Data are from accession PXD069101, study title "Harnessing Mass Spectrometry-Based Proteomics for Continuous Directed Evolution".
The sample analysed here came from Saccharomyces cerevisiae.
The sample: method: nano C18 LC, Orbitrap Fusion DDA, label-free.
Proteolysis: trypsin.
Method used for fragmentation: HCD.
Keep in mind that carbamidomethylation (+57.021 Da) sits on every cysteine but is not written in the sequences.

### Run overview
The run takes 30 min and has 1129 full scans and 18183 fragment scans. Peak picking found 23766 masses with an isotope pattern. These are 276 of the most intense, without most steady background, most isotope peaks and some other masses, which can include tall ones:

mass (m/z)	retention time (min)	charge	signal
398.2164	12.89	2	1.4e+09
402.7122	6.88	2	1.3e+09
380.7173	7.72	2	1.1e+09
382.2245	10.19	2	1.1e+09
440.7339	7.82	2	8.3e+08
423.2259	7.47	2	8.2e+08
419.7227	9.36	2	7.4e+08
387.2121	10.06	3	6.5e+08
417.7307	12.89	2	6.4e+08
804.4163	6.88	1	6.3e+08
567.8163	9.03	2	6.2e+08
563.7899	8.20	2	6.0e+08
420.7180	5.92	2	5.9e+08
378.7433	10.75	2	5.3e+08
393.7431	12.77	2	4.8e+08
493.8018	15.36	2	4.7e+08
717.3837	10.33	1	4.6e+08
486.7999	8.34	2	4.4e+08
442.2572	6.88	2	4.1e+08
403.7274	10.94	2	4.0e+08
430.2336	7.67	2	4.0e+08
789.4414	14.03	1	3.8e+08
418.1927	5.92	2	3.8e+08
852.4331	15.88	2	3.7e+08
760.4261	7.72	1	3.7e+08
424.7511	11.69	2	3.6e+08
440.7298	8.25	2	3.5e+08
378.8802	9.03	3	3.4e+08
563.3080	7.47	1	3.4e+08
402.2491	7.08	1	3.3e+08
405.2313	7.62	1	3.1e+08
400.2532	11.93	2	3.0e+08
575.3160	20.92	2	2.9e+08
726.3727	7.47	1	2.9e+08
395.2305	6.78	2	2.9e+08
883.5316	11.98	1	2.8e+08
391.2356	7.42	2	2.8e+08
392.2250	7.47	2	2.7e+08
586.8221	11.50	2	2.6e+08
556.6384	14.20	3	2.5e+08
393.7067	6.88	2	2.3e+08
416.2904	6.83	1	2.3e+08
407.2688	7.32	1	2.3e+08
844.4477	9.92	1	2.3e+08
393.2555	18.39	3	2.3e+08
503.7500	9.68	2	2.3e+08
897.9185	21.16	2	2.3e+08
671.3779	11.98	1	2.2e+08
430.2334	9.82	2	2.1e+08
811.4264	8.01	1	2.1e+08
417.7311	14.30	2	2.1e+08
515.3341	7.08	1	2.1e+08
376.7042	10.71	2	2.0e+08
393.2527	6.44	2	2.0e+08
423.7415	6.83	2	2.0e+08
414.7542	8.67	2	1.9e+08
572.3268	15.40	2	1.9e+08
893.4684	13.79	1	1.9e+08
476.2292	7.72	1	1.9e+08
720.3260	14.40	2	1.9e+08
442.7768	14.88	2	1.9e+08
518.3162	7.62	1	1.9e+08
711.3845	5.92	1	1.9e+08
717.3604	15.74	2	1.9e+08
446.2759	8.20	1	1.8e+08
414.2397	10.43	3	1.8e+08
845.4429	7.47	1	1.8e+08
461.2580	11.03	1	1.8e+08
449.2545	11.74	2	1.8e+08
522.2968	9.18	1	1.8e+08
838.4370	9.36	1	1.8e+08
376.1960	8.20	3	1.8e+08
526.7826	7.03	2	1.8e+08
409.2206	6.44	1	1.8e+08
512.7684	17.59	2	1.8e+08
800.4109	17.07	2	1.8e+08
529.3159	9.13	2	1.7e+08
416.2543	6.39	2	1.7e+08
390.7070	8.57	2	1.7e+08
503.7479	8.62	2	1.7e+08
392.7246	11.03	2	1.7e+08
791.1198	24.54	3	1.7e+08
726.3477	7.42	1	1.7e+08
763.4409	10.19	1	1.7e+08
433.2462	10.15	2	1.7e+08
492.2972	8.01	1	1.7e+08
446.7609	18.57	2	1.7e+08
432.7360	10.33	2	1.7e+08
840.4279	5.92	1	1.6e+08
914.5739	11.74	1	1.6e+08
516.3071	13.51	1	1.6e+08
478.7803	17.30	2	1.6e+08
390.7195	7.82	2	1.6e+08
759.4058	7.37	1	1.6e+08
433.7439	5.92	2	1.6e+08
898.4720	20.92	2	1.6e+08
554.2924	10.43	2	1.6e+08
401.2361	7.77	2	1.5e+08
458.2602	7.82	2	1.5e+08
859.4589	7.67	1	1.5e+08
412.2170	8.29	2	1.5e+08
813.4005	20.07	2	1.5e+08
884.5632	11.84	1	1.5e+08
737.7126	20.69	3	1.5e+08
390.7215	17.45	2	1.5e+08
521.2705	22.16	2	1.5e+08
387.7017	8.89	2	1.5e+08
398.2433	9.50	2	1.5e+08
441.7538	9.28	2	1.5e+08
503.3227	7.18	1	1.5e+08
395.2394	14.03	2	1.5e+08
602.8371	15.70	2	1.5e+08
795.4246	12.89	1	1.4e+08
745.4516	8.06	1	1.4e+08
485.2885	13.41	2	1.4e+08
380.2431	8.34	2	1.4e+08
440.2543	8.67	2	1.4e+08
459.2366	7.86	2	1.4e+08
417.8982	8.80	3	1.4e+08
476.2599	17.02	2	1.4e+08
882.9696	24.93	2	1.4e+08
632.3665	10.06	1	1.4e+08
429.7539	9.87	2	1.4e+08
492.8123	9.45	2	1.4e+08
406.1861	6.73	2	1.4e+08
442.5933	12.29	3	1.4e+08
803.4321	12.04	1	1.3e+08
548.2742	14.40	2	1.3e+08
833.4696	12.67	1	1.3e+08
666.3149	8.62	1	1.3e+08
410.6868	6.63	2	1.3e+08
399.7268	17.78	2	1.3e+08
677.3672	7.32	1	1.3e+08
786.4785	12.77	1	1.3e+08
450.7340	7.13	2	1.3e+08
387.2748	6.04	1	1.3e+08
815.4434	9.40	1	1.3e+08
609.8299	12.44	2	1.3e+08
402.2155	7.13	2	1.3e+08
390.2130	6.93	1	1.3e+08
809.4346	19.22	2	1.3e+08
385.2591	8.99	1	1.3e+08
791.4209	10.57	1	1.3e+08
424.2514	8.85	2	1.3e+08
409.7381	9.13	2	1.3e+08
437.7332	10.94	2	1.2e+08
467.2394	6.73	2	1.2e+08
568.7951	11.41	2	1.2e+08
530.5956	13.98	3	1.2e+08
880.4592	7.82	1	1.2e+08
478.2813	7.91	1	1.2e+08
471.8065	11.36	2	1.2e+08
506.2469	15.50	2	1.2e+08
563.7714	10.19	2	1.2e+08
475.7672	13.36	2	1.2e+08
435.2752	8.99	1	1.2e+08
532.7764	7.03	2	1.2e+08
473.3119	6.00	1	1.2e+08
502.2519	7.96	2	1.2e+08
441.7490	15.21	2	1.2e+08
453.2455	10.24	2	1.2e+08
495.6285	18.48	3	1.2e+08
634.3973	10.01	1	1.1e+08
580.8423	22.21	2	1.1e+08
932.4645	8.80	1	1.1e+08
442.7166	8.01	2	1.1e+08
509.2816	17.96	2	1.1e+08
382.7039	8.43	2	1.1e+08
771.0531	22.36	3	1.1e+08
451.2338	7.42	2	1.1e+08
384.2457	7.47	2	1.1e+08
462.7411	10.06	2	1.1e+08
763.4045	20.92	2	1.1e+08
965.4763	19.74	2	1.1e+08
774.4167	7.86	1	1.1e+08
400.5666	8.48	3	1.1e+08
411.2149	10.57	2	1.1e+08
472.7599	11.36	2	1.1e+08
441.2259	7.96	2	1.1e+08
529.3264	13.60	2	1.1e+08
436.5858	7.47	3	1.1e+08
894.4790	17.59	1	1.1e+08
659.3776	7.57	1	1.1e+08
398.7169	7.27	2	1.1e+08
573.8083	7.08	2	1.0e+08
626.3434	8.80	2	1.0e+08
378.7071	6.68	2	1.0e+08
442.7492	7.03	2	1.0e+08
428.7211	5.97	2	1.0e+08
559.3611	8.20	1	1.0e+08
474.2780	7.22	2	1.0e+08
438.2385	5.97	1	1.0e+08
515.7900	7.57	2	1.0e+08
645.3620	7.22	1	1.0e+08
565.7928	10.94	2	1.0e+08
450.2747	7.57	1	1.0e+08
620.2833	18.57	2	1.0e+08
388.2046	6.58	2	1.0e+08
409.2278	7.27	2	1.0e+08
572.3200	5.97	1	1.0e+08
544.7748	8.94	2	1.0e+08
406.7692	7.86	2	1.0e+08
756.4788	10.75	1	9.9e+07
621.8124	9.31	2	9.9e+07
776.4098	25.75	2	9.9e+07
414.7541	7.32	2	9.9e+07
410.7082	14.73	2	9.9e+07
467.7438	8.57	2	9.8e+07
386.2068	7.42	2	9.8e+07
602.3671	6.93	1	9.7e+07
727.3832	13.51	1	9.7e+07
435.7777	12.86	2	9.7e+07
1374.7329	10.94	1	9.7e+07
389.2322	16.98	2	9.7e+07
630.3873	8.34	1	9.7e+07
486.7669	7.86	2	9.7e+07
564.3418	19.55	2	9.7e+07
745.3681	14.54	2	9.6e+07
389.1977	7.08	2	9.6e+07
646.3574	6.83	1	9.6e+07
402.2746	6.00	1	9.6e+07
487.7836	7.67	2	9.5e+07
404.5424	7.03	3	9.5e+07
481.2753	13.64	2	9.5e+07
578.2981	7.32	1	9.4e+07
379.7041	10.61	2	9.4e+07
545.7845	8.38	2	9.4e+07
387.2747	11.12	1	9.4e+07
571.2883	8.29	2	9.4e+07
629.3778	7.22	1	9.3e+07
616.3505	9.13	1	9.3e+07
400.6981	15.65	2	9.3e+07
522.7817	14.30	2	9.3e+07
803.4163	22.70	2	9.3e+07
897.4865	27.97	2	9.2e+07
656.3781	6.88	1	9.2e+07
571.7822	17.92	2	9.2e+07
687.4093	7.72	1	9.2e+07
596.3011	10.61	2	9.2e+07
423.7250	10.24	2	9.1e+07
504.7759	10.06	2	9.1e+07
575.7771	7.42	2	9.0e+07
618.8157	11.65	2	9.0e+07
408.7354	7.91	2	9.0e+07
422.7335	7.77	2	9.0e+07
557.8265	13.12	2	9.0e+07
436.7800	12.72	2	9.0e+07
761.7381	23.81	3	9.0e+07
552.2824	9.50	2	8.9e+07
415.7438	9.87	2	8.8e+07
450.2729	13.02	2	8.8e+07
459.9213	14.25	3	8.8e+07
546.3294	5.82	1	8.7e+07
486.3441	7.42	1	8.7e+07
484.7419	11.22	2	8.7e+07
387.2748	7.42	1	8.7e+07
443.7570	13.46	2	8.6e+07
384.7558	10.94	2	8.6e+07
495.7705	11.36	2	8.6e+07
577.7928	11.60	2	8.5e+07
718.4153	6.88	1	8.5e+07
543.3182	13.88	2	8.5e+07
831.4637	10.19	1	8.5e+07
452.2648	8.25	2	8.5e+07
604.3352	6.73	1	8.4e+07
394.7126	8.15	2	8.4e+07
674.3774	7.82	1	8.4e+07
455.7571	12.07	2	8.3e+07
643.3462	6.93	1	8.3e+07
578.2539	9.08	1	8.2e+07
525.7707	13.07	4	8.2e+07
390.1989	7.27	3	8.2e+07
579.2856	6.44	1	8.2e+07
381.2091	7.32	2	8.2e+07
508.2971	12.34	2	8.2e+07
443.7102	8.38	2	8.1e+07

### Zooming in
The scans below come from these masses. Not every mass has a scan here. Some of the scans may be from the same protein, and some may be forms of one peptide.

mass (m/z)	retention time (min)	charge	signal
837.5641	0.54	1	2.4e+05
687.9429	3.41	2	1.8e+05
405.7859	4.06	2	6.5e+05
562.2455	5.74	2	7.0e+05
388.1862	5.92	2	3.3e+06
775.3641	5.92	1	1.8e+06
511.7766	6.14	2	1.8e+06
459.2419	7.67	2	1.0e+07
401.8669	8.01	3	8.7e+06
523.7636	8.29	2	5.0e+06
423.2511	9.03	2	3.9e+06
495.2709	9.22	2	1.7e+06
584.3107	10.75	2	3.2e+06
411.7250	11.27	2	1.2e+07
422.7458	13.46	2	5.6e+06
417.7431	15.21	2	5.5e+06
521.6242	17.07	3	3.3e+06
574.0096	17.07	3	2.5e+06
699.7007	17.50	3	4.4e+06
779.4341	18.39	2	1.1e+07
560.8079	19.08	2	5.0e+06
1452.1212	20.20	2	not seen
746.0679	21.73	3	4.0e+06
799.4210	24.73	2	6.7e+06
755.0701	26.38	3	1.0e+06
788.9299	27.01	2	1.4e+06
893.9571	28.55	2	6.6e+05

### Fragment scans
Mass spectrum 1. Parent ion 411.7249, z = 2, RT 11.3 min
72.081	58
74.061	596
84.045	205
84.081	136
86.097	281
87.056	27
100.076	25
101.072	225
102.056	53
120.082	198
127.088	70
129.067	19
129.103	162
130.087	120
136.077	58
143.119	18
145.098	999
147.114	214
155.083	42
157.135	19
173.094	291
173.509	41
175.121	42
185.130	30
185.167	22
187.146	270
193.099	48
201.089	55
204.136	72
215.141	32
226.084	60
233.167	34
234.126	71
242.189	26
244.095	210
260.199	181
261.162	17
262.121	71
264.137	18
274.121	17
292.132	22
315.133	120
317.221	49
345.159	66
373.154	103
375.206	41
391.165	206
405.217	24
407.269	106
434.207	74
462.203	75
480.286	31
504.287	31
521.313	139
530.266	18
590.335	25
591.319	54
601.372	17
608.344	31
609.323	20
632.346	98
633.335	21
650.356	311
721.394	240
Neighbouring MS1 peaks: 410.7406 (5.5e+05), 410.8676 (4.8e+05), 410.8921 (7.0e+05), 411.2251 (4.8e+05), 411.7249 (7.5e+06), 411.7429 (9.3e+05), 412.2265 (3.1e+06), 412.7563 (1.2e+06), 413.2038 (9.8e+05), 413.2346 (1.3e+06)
Peak annotations: a1+ (74.061), imm E-H2O (84.045), imm K-NH3 (84.081), imm L/I (86.097), imm N (87.056), imm E (102.056), imm F (120.082), y1-H2O+ (129.103), y1-NH3+ (130.087), a2+ (145.098), y1+ (147.114), b2-H2O+ (155.083), b2+ (173.094), internal AE (201.089), internal EN-H2O (226.084), internal NF-CO (234.126), y2-H2O+ (242.189), internal EN (244.095), y2+ (260.199), y4++ (261.162), internal NF (262.121), internal AEN (315.133), internal ENF-H2O (373.154), internal NFL (375.206), internal ENF (391.165), y3+ (407.269), internal AENF (462.203), y4-NH3+ (504.287), y4+ (521.313), y5-H2O+ (632.346), y5-NH3+ (633.335), y5+ (650.356), y6+ (721.394)
Top hit: TAENFLK
Match confidence: confident, 99%

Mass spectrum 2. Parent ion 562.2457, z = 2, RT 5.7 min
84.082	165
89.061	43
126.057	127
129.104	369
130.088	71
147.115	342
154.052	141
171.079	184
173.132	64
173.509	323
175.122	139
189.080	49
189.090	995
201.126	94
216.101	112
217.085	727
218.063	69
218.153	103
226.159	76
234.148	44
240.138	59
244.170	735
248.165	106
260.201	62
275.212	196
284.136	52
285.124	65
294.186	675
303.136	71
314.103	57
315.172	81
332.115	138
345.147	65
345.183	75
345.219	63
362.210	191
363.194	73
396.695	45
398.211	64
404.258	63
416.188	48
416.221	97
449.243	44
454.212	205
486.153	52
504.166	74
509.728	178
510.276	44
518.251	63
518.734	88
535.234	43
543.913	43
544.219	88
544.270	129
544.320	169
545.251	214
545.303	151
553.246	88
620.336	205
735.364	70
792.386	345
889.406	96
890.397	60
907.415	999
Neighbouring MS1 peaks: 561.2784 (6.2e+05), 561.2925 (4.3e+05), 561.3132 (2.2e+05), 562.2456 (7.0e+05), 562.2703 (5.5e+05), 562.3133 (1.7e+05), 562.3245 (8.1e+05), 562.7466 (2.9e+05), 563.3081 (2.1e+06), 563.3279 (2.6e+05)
Peak annotations: imm K-NH3 (84.082), y1-H2O+ (129.104), y1-NH3+ (130.088), y1+ (147.115), a2+ (189.090), b2+ (217.085), y2+ (275.212), b3-H2O+ (314.103), b3+ (332.115), y7++ (396.695), y3+ (404.258), y8++ (454.212), b5-H2O+ (486.153), b5+ (504.166), y9-H2O++ (509.728), y9++ (518.734), prec-H2O++ (553.246), y5+ (620.336), y6+ (735.364), y7+ (792.386), y8-H2O+ (889.406), y8+ (907.415)
Top hit: SEDGDSEEKK
Match confidence: confident, 99%

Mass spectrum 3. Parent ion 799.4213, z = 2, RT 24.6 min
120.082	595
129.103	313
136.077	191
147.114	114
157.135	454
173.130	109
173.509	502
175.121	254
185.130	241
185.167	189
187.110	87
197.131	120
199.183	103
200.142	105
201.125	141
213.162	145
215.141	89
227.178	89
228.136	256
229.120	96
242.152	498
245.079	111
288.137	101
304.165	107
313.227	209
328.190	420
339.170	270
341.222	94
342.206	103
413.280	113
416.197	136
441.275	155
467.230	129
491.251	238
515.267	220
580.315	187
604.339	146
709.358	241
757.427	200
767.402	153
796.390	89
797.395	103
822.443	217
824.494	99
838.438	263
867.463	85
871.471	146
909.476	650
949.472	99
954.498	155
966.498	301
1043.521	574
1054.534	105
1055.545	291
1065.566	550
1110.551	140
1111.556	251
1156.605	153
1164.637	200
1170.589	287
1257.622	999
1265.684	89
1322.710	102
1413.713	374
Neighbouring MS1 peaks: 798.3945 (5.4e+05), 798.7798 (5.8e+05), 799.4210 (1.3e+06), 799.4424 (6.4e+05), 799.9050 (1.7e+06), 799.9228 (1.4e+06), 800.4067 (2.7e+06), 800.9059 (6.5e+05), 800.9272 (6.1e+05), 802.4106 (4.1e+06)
Peak annotations: imm F (120.082), y1-H2O+ (129.103), imm Y (136.077), y1+ (147.114), b5-H2O+ (416.197), y4+ (491.251), b6-H2O+ (515.267), y5+ (604.339), y6+ (767.402), y7+ (838.438), y8-NH3+ (949.472), y8+ (966.498), y9+ (1065.566), y10+ (1164.637), y11+ (1265.684), y12+ (1322.710)
Top hit: GAFGTVVQAYLTQDK
Match confidence: confident, 99%

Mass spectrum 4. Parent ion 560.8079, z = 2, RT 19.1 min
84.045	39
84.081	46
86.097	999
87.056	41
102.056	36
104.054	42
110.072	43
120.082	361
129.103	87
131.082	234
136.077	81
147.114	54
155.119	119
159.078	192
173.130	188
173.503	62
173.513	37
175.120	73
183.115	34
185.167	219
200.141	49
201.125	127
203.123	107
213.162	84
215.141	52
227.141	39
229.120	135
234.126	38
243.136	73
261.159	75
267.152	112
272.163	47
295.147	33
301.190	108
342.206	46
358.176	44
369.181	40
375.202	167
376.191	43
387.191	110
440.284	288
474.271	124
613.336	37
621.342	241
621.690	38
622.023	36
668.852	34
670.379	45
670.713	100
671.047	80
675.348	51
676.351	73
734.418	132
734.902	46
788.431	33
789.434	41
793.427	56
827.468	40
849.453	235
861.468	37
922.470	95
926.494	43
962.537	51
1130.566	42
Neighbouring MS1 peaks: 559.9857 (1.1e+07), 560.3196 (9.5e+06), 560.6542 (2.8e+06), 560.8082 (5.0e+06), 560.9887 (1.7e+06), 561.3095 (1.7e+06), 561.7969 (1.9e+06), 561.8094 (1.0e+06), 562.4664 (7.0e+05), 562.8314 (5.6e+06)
Peak annotations: imm K-NH3 (84.081), imm L/I (86.097), imm N (87.056), imm F (120.082), y1-H2O+ (129.103), a2+ (131.082), y1+ (147.114), b2+ (159.078), internal ID-CO (201.125), internal ID (229.120), y2+ (261.159), b3+ (272.163), internal IDI (342.206), y3-NH3+ (358.176), b4-H2O+ (369.181), y3+ (375.202), internal DIF (376.191), b4+ (387.191), y4+ (474.271), y5+ (621.342), y7+ (849.453), y8+ (962.537)
Top hit: SAIDIFVNNK
Match confidence: confident, 99%

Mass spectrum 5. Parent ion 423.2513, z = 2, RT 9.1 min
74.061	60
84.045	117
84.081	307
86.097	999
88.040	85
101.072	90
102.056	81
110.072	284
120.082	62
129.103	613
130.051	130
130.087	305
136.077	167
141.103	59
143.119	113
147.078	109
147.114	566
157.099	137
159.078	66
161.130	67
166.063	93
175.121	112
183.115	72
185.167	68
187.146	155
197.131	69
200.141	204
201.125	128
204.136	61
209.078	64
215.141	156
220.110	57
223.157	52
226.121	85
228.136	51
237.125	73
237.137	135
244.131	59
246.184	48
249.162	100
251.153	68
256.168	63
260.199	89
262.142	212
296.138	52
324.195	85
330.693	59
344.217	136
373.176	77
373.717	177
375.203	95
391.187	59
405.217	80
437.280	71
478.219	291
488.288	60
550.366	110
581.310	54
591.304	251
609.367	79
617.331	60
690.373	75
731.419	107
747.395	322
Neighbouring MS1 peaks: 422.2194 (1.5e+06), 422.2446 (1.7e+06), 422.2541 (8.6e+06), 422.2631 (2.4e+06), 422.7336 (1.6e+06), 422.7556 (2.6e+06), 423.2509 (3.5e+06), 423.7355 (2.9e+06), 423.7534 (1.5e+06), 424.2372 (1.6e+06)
Peak annotations: imm K-NH3 (84.081), imm L/I (86.097), imm H (110.072), y1-H2O+ (129.103), y1-NH3+ (130.087), imm Y (136.077), y1+ (147.114), b2+ (237.137), y2+ (246.184), y6++ (373.717), y5+ (609.367)
Top hit: VHLSYVK
Match confidence: probable, 95%

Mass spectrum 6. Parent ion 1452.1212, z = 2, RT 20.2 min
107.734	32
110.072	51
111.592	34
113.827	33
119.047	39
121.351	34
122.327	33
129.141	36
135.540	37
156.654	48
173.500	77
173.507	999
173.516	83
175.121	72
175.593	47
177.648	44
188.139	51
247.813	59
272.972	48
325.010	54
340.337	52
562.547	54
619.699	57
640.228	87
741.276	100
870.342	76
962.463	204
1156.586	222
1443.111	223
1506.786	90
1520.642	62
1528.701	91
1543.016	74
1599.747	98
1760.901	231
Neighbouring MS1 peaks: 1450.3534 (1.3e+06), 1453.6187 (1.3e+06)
Peak annotations: imm H (110.072), y1+ (175.121), b5+ (640.228), b6+ (741.276), b7-H2O+ (870.342), y8+ (962.463), prec-H2O++ (1443.111), y14+ (1528.701), y15+ (1599.747)
Top hit: [Acetyl]-SDEEHTFETADAGSSATYPMQCSALR
Match confidence: possible, 60%

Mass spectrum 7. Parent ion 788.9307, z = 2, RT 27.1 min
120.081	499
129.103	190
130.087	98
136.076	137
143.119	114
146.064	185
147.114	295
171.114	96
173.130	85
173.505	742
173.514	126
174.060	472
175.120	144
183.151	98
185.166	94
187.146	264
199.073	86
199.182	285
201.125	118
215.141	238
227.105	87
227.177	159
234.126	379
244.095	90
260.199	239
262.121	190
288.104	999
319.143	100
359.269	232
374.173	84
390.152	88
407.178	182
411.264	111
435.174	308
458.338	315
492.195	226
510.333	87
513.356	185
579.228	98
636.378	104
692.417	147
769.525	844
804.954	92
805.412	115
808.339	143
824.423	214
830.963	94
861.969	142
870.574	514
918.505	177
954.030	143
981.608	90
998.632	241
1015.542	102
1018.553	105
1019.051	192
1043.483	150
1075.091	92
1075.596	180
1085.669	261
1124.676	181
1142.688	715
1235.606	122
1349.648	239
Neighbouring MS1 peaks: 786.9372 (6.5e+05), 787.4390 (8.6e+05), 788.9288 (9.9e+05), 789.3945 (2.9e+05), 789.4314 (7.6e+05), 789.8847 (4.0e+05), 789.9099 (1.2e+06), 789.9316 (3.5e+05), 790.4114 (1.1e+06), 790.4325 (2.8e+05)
Peak annotations: imm F (120.081), y1-H2O+ (129.103), y1-NH3+ (130.087), a1+ (146.064), y1+ (147.114), b1+ (174.060), internal TI-CO (187.146), internal TI (215.141), internal NF-CO (234.126), y2+ (260.199), internal NF (262.121), b2+ (288.104), internal NFG (319.143), y3+ (359.269), internal GSQT (374.173), a3+ (407.178), internal PTIV (411.264), b3+ (435.174), y4+ (458.338), b4+ (492.195), internal PTIVV (510.333), b5+ (579.228), y12-H2O++ (636.378), y7+ (769.525), b7+ (808.339), y8+ (870.574), y9-NH3+ (981.608), y9+ (998.632), y10+ (1085.669), y11-H2O+ (1124.676), y11+ (1142.688)
Top hit: [Acetyl]-MNFGSQTPTIVVLK
Match confidence: confident, 99%

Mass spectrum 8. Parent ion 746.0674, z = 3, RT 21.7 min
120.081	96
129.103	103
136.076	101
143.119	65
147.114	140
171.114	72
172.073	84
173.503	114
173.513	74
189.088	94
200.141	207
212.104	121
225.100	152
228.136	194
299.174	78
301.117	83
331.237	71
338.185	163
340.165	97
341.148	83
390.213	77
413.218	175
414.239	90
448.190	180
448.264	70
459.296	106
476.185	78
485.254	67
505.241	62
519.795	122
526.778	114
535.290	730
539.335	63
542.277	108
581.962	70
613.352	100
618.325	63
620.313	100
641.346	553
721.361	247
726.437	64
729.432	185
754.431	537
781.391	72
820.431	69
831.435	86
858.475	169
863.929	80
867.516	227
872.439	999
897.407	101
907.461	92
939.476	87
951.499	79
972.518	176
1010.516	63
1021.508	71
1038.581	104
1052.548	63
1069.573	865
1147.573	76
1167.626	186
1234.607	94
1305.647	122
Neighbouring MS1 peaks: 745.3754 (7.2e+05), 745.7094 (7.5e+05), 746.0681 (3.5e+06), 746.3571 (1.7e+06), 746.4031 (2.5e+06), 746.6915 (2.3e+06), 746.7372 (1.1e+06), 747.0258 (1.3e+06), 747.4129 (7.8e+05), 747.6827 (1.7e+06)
Peak annotations: imm F (120.081), y1-H2O+ (129.103), y1+ (147.114), internal NG (172.073), internal LN-CO (200.141), internal PN (212.104), b2+ (225.100), internal LN (228.136), internal VQA (299.174), internal NGE (301.117), y3+ (331.237), b3+ (338.185), internal EPN (341.148), internal NVQA (413.218), y4+ (459.296), b4+ (485.254), b10++ (519.795), y10-NH3++ (526.778), y10++ (535.290), b5+ (542.277), a6+ (613.352), b6+ (641.346), a7+ (726.437), y7+ (729.432), b7+ (754.431), y8+ (858.475), b8+ (867.516), y9+ (972.518), b10+ (1038.581), y10-NH3+ (1052.548), y10+ (1069.573), b11+ (1167.626)
Top hit: SHLFGVILNGEPNEGNVQALK
Match confidence: confident, 99%

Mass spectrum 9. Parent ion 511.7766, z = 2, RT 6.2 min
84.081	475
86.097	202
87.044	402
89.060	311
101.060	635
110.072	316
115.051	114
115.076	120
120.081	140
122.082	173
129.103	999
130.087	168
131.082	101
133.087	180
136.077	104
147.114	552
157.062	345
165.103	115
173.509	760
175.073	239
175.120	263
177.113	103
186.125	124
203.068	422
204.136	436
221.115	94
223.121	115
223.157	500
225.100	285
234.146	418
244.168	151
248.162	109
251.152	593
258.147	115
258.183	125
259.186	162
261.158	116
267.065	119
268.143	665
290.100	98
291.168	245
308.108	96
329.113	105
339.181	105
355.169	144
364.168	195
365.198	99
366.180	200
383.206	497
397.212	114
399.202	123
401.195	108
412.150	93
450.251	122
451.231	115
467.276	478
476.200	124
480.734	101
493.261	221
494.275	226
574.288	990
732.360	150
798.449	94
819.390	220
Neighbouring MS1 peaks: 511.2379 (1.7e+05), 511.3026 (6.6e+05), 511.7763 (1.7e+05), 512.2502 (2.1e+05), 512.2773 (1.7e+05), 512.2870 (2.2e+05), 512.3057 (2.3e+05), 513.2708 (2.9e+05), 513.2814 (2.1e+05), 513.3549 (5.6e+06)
Peak annotations: imm K-NH3 (84.081), imm L/I (86.097), imm H (110.072), y1-H2O+ (129.103), y1-NH3+ (130.087), y1+ (147.114), b2+ (225.100), y2+ (234.146), b5+ (476.200), y8+ (798.449)
Top hit: SHGGHTVISK
Match confidence: probable, 90%

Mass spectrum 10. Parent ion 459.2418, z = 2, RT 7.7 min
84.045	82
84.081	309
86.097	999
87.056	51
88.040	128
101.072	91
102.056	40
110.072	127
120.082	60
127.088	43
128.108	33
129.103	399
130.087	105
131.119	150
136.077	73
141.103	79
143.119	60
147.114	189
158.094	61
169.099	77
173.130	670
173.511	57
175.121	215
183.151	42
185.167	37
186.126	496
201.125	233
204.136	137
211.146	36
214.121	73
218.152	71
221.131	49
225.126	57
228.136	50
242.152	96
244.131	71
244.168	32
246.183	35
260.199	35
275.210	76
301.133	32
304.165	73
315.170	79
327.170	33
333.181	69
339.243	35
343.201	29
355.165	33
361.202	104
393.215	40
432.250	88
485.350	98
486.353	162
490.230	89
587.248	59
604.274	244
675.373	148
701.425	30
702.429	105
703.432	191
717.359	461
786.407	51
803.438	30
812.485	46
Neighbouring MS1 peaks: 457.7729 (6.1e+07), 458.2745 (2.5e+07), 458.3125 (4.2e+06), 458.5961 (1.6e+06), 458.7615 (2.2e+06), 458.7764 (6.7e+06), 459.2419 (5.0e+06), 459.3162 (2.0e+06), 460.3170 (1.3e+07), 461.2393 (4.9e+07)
Peak annotations: imm E-H2O (84.045), imm L/I (86.097), imm N (87.056), imm E (102.056), y1-NH3+ (158.094), a2+ (173.130), y1+ (175.121), b2+ (201.125), y2+ (304.165), y4+ (490.230), y5-NH3+ (587.248), y5+ (604.274), y6+ (717.359)
Top hit: TVINGEER
Match confidence: confident, 98%

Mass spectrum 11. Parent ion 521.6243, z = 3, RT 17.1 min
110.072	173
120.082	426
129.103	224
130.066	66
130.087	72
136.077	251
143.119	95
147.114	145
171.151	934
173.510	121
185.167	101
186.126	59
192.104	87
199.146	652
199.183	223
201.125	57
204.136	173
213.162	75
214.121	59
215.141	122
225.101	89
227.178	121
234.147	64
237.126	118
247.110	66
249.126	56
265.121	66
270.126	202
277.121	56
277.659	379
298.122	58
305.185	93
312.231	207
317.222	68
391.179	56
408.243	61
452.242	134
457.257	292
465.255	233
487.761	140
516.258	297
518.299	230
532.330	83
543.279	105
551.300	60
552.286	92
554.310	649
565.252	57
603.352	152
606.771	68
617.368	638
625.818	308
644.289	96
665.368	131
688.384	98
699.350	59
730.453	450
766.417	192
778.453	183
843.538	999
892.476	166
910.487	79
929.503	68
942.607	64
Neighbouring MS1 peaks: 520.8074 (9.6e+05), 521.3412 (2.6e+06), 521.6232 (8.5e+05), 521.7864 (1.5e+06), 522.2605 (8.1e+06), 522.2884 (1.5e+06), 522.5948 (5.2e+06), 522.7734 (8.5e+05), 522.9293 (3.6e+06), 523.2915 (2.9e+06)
Peak annotations: imm H (110.072), imm F (120.082), a2+ (215.141), y5++ (277.659), y4+ (457.257), y5+ (554.310), b6-H2O+ (688.384), b8-H2O+ (892.476), b8+ (910.487)
Top hit: ELLVHNFGVPPNAR
Match confidence: possible, 60%

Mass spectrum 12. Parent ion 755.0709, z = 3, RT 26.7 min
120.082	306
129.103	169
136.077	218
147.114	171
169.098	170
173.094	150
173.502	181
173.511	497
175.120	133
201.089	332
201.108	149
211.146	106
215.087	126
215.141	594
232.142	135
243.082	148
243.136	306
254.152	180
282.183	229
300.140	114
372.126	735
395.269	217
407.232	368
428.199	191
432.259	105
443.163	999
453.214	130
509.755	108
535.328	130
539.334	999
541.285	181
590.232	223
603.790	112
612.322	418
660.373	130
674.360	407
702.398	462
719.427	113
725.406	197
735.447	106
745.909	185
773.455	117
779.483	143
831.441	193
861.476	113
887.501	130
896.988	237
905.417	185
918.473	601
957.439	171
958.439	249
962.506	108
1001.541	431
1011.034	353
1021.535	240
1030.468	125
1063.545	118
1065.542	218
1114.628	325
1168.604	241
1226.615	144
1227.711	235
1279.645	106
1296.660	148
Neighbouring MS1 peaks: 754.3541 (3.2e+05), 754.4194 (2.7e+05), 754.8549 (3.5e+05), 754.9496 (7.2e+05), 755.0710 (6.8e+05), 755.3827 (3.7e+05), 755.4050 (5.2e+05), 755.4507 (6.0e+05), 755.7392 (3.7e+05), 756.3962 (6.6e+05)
Peak annotations: imm F (120.082), y1-H2O+ (129.103), imm Y (136.077), y1+ (147.114), a2+ (215.141), b2+ (243.136), internal PMA (300.140), y3+ (407.232), internal PMAQ (428.199), b4-H2O+ (453.214), y4+ (535.328), internal PMAQL (541.285), internal PMAQLA (612.322), y18+++ (674.360), y6+ (735.447), y15++ (861.476), y16++ (896.988), y17++ (962.506), y18++ (1011.034), y9+ (1021.535), y10+ (1168.604), y11-NH3+ (1279.645), y11+ (1296.660)
Top hit: LEPMAQLAIQFGNDSIKPYK
Match confidence: confident, 99%
Probably co-isolated: APILINNLLDSGIR, 2+, precursor 754.95. Ions: b2+ (169.098), y1+ (175.120), b3+ (282.183), b4+ (395.269), y4+ (432.259), y6+ (660.373), y7+ (773.455), y8+ (887.501), y9+ (1001.541), y10+ (1114.628), y11+ (1227.711)

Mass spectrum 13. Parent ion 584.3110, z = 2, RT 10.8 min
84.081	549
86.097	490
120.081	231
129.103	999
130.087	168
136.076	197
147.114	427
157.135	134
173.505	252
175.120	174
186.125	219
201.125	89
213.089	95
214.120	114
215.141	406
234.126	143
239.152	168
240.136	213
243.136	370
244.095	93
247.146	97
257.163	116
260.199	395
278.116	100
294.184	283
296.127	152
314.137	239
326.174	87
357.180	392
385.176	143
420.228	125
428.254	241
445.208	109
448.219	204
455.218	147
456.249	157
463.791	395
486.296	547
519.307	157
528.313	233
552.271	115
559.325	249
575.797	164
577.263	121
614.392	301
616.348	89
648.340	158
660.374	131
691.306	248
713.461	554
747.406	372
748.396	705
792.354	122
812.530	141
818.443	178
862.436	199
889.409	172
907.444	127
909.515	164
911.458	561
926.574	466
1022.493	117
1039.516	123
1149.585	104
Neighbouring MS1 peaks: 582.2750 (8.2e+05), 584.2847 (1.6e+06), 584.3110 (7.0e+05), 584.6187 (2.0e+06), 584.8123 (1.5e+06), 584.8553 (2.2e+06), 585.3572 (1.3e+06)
Peak annotations: imm K-NH3 (84.081), imm F (120.081), y1-H2O+ (129.103), y1-NH3+ (130.087), imm Y (136.076), y1+ (147.114), b2-H2O+ (239.152), b2-NH3+ (240.136), b2+ (257.163), y2+ (294.184), y5++ (326.174), b3+ (420.228), internal PVEE (455.218), y4+ (552.271), prec-NH3++ (575.797), b5+ (616.348), y6+ (748.396), y7+ (911.458), y8-NH3+ (1022.493), y8+ (1039.516)
Top hit: KQYPVEEFK
Match confidence: confident, 99%
Probably co-isolated: LENVVKPEIK, 2+, precursor 584.86. Ions: b2+ (243.136), y2+ (260.199), b3+ (357.180), b4+ (456.249), y4+ (486.296), y5+ (614.392), y6+ (713.461), y7+ (812.530), b8+ (909.515), y8+ (926.574)

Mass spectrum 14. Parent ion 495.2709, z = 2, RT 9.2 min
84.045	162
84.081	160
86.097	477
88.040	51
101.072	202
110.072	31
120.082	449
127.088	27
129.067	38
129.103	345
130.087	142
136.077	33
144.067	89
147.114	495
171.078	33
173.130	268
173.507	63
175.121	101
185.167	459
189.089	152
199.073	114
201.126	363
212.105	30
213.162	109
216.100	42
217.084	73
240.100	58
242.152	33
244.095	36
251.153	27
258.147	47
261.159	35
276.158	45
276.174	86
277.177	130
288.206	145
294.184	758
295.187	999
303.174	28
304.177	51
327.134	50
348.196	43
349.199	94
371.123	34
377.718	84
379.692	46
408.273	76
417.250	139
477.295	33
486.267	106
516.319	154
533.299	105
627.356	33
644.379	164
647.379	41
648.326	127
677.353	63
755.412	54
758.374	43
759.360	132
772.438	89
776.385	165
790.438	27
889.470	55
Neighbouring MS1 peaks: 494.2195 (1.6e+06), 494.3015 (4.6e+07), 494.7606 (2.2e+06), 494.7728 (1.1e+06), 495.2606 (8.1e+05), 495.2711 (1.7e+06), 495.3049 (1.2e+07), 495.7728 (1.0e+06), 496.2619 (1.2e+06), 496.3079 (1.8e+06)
Peak annotations: imm E-H2O (84.045), imm K-NH3 (84.081), imm L/I (86.097), imm D (88.040), imm Q (101.072), y1-H2O+ (129.103), y1-NH3+ (130.087), y1+ (147.114), a2+ (185.167), b2+ (213.162), y2-H2O+ (258.147), y2+ (276.158), y7-H2O++ (379.692), y5+ (533.299), y6+ (648.326), y7-H2O+ (758.374), y7-NH3+ (759.360), y7+ (776.385), y8+ (889.470)
Top hit: VLQDSGLEK at M+1
Match confidence: probable, 90%
Close rivals: QAISSELNK - unlikely, 5%
Different peptides fit this precursor.
Probably co-isolated: DTQQVELR, 2+, precursor 494.76. Ions: y1+ (175.121), b2+ (217.084), y2+ (288.206), y3+ (417.250), y4+ (516.319), y5+ (644.379), y6+ (772.438)

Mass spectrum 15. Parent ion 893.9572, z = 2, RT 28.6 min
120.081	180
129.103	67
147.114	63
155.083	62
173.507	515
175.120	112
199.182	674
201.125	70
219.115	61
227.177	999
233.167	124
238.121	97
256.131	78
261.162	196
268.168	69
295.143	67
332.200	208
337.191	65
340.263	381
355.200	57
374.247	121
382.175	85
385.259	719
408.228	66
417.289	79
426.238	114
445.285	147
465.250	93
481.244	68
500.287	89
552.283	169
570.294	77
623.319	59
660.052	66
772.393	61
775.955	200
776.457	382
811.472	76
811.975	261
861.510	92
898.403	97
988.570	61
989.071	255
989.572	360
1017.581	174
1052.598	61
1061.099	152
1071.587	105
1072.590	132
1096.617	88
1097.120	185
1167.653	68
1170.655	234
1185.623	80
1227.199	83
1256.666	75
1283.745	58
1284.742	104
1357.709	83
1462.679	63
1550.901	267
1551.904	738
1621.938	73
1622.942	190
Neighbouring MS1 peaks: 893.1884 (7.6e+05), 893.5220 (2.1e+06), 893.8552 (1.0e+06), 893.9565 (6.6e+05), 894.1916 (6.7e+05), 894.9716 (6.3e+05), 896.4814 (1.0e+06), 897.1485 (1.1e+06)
Peak annotations: none made
Top hit: unknown

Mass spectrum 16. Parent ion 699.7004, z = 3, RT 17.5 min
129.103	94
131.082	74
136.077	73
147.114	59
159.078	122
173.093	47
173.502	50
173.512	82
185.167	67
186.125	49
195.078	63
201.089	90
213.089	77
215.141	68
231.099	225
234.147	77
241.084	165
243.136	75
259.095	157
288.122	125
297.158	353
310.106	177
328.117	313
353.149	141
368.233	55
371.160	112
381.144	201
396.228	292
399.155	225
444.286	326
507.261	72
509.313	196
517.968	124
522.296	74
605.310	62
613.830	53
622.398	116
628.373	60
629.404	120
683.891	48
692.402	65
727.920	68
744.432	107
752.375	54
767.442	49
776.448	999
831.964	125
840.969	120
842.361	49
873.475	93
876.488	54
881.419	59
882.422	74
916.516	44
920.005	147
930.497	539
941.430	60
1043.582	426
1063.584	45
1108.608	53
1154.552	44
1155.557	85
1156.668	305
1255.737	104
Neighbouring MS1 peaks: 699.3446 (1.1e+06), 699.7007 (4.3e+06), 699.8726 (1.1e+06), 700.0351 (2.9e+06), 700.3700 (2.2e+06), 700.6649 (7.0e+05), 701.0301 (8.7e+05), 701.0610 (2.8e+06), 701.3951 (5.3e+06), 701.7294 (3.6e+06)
Peak annotations: y1-H2O+ (129.103), internal SA-CO (131.082), y1+ (147.114), internal SA (159.078), internal AE-CO (173.093), internal GK (186.125), internal AE (201.089), a2+ (231.099), y2+ (234.147), b2-H2O+ (241.084), b2+ (259.095), internal ESA (288.122), internal PAQ (297.158), b3-H2O+ (328.117), internal PAQV (396.228), b4-H2O+ (399.155), y4+ (444.286), internal PAQVI (509.313), y10++ (522.296), internal PAQVIL (622.398), y12++ (628.373), y6+ (629.404), y13-NH3++ (683.891), y13++ (692.402), y14++ (727.920), y7+ (744.432), y15-H2O++ (767.442), y15++ (776.448), y16-H2O++ (831.964), y16++ (840.969), b8+ (842.361), y8+ (873.475), y17++ (876.488), y18++ (920.005), y9+ (930.497), b9+ (941.430), y10+ (1043.582), y11+ (1156.668), y12+ (1255.737)
Top hit: EESAEPAQVILGEDGKPLSK
Match confidence: confident, 99%

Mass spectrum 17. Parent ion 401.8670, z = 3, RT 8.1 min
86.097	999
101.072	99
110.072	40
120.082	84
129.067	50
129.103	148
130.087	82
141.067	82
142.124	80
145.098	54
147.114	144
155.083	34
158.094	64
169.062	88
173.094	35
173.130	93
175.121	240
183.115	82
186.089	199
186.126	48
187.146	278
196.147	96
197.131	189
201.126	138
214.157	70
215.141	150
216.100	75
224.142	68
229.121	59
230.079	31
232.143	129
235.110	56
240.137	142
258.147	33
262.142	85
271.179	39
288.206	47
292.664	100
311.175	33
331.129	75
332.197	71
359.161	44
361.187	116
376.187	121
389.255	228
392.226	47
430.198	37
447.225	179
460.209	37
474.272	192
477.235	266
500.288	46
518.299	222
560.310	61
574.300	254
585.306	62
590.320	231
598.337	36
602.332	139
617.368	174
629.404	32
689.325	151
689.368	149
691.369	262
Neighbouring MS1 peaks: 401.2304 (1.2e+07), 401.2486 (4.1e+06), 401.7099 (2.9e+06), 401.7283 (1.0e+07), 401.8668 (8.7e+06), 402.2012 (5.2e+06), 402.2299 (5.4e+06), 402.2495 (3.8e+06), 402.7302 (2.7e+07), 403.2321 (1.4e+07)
Peak annotations: imm L/I (86.097), imm Q (101.072), imm H (110.072), imm F (120.082), y1-H2O+ (129.103), y1-NH3+ (130.087), y1+ (147.114), b2+ (216.100), b3+ (331.129), y5+ (598.337)
Top hit: TNDFQSNHLK
Match confidence: probable, 85%

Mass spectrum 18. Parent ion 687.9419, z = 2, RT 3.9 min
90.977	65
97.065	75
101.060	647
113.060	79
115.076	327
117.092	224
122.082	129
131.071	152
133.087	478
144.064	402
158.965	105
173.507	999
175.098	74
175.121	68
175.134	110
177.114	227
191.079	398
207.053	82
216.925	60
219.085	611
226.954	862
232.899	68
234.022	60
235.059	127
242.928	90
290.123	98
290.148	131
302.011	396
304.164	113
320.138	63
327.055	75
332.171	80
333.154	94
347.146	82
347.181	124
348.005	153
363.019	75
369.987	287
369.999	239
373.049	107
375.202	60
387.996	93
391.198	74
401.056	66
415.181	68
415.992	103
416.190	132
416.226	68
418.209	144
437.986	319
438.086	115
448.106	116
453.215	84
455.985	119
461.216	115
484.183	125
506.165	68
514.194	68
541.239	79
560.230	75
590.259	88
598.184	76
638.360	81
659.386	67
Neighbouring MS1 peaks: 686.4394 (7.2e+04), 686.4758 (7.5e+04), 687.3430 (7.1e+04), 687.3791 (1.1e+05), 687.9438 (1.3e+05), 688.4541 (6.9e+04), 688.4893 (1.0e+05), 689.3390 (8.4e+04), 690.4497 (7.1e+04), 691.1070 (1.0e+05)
Peak annotations: none made
Top hit: unidentified

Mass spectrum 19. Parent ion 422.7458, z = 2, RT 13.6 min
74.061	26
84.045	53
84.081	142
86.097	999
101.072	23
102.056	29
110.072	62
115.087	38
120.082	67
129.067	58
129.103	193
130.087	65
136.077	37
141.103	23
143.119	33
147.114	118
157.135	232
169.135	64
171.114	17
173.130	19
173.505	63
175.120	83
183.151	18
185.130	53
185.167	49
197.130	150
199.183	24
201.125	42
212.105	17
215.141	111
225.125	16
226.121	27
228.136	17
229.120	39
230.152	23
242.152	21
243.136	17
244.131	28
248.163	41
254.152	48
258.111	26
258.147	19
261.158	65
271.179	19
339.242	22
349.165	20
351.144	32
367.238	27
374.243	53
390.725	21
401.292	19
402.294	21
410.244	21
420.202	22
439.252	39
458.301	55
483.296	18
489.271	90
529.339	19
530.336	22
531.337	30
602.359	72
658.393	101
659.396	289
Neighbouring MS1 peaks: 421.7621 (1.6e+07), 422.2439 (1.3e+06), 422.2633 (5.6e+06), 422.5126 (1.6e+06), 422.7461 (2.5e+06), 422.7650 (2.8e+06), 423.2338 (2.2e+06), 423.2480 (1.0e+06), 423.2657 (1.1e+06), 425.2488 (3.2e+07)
Peak annotations: imm E-H2O (84.045), imm K-NH3 (84.081), imm L/I (86.097), a1+ (102.056), y1-H2O+ (129.103), y1-NH3+ (130.087), y1+ (147.114), a2+ (215.141), b2-H2O+ (225.125), b2+ (243.136), y2-NH3+ (244.131), y2+ (261.158), y3+ (374.243), y4+ (489.271), y5+ (602.359)
Top hit: EILDLNK
Match confidence: confident, 99%

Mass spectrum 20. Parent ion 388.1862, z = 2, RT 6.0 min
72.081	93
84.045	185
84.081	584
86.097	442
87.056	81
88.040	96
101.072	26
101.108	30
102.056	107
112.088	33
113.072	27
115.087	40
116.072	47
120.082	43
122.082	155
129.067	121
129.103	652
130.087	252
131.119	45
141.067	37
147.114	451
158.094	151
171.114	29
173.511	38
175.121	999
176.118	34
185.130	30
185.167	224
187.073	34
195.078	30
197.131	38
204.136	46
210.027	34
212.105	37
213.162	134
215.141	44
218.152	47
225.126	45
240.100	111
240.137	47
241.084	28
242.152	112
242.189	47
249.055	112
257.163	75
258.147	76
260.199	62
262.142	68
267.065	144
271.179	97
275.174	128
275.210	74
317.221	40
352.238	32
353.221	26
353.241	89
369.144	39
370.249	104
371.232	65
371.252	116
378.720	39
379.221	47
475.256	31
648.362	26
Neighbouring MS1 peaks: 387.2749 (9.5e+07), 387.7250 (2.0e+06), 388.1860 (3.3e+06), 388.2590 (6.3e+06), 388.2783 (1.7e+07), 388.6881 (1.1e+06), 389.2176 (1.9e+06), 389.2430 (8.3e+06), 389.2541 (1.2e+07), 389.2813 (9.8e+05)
Peak annotations: imm V (72.081), imm K-NH3 (84.081), a1+ (87.056), imm D (88.040), imm K (101.108), y1-H2O+ (129.103), y1-NH3+ (130.087), y1+ (147.114), a2+ (158.094), y2+ (262.142), y4+ (475.256)
Top hit: NADNVDK
Match confidence: probable, 95%

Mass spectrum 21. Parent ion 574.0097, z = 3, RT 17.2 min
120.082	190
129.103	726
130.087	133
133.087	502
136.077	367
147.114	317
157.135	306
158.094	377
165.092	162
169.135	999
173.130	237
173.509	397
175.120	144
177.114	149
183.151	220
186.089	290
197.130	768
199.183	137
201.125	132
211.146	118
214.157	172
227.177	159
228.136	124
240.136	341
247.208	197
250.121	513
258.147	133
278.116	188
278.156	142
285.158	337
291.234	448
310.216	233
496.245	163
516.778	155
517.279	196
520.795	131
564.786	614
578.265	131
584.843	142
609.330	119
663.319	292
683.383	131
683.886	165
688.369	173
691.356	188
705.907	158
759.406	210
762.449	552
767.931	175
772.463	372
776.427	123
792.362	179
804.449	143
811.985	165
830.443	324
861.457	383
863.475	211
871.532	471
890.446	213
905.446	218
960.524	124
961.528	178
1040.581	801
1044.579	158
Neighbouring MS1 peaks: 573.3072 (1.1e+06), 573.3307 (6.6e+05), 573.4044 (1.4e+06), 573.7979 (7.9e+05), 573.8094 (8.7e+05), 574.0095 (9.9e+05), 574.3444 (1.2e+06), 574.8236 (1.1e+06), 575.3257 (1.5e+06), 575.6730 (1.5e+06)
Peak annotations: y1-H2O+ (129.103), y1-NH3+ (130.087), y1+ (147.114), a2+ (169.135), b2+ (197.130), y2-NH3+ (201.125), b3+ (310.216), y10++ (520.795), y11++ (584.843), y6+ (688.369), y13++ (705.907), y7+ (759.406), y14++ (762.449), y15++ (811.985), y8+ (830.443), y10+ (1040.581)
Top hit: PVILEKPIAANLDQAK
Match confidence: confident, 99%

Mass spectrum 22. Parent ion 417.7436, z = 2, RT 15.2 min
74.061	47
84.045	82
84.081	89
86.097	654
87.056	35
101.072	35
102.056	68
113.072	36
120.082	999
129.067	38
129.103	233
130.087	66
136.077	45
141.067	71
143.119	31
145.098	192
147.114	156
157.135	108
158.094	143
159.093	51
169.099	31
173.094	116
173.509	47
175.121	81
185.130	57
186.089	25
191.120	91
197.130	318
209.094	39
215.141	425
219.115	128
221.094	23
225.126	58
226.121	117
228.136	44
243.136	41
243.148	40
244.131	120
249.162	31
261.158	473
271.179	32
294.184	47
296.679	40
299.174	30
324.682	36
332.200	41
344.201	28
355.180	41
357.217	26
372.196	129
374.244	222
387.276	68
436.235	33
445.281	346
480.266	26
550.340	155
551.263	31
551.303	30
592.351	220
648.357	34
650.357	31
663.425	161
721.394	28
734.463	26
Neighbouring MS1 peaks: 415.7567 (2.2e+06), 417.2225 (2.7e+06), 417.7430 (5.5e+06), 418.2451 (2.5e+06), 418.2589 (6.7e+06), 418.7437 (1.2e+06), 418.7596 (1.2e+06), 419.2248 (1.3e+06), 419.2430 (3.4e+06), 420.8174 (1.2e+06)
Peak annotations: imm E-H2O (84.045), imm K-NH3 (84.081), imm L/I (86.097), imm N (87.056), a1+ (102.056), imm F (120.082), y1-H2O+ (129.103), y1-NH3+ (130.087), y1+ (147.114), internal AI-CO (157.135), internal AI (185.130), internal FA-CO (191.120), a2+ (215.141), internal FA (219.115), b2-H2O+ (225.126), internal IN (228.136), b2+ (243.136), y2-H2O+ (243.148), y2-NH3+ (244.131), y2+ (261.158), y5++ (296.679), internal AIN (299.174), internal LFA (332.200), y3-NH3+ (357.217), b3-H2O+ (372.196), y3+ (374.244), y4+ (445.281), y5+ (592.351)
Top hit: ELFAINK
Match confidence: confident, 99%

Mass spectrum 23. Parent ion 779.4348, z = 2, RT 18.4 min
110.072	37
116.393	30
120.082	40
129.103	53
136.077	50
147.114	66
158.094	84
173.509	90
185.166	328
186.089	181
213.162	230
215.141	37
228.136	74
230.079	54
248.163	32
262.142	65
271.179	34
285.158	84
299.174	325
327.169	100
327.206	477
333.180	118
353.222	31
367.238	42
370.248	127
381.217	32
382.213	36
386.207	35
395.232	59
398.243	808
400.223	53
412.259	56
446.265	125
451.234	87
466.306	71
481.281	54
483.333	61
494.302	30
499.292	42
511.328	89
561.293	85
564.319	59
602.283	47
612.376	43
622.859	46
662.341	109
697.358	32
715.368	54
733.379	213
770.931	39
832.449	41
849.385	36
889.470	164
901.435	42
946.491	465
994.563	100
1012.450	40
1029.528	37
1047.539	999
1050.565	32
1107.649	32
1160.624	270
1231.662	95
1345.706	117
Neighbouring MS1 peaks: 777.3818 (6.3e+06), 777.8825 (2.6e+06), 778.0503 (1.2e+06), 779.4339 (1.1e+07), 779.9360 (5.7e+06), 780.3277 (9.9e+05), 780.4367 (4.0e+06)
Peak annotations: y1-H2O+ (129.103), y1+ (147.114), internal NA-CO (158.094), a2+ (185.166), internal NA (186.089), b2+ (213.162), internal IT (215.141), internal IN (228.136), y2+ (262.142), internal GGVA (285.158), internal INA (299.174), b3+ (327.206), y3+ (333.180), a4+ (370.248), b4-NH3+ (381.217), b4+ (398.243), internal NAIT (400.223), internal INAI (412.259), y4+ (446.265), a5+ (483.333), b5-NH3+ (494.302), b5+ (511.328), y5+ (561.293), b6+ (612.376), y6+ (662.341), y7-H2O+ (715.368), y7+ (733.379), y8+ (832.449), y9+ (889.470), y10+ (946.491), y11-H2O+ (1029.528), y11+ (1047.539), y12+ (1160.624), y13+ (1231.662), y14+ (1345.706)
Top hit: VINAITGGVATDIADK
Match confidence: confident, 99%

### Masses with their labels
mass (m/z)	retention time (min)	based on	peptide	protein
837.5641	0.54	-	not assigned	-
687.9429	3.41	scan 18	not assigned	-
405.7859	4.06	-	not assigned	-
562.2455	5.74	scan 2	SEDGDSEEKK	CBF5
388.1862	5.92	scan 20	NADNVDK	FAS2
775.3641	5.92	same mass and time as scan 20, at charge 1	NADNVDK	FAS2
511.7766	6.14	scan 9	SHGGHTVISK	ACC1
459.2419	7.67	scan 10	TVINGEER	ACC1
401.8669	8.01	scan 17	TNDFQSNHLK	ARG3
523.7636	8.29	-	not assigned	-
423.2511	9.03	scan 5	VHLSYVK	PSG1
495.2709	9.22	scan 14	VLQDSGLEK at M+1	KAR2
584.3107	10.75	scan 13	KQYPVEEFK	DPS1
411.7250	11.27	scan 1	TAENFLK	CPR6
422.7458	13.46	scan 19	EILDLNK	ACC1
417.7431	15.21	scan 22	ELFAINK	VMA2
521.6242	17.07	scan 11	ELLVHNFGVPPNAR (uncertain)	BRX1, if the peptide is right
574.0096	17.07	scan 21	PVILEKPIAANLDQAK	YMR315W
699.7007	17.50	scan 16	EESAEPAQVILGEDGKPLSK	DPS1
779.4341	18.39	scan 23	VINAITGGVATDIADK	AYR1
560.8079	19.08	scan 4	SAIDIFVNNK	ARG3
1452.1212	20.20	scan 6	[Acetyl]-SDEEHTFETADAGSSATYPMQCSALR (uncertain)	HYP2, if the peptide is right
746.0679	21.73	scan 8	SHLFGVILNGEPNEGNVQALK	BIO4
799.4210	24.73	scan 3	GAFGTVVQAYLTQDK	MCK1
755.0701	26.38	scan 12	LEPMAQLAIQFGNDSIKPYK	AYR1
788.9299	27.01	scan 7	[Acetyl]-MNFGSQTPTIVVLK	CCT7
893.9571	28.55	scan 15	not assigned	-

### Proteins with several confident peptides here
- Scans 4 and 17: 2 peptides of Ornithine carbamoyltransferase (ARG3, P05150). These scans cover residues 44-53 and 322-331 of its 338 residues.
- Scans 9, 10 and 19: 3 peptides of Acetyl-CoA carboxylase (ACC1, Q00955). These scans cover residues 52-61, 1244-1250 and 1680-1687 of its 2233 residues.
- Scans 12 and 23: 2 peptides of NADPH-dependent 1-acyldihydroxyacetone phosphate reductase (AYR1, P40471). These scans cover residues 43-62 and 182-197 of its 297 residues.
- Scans 13 and 16: 2 peptides of Aspartate--tRNA ligase, cytoplasmic (DPS1, P04802). These scans cover residues 12-31 and 382-390 of its 557 residues.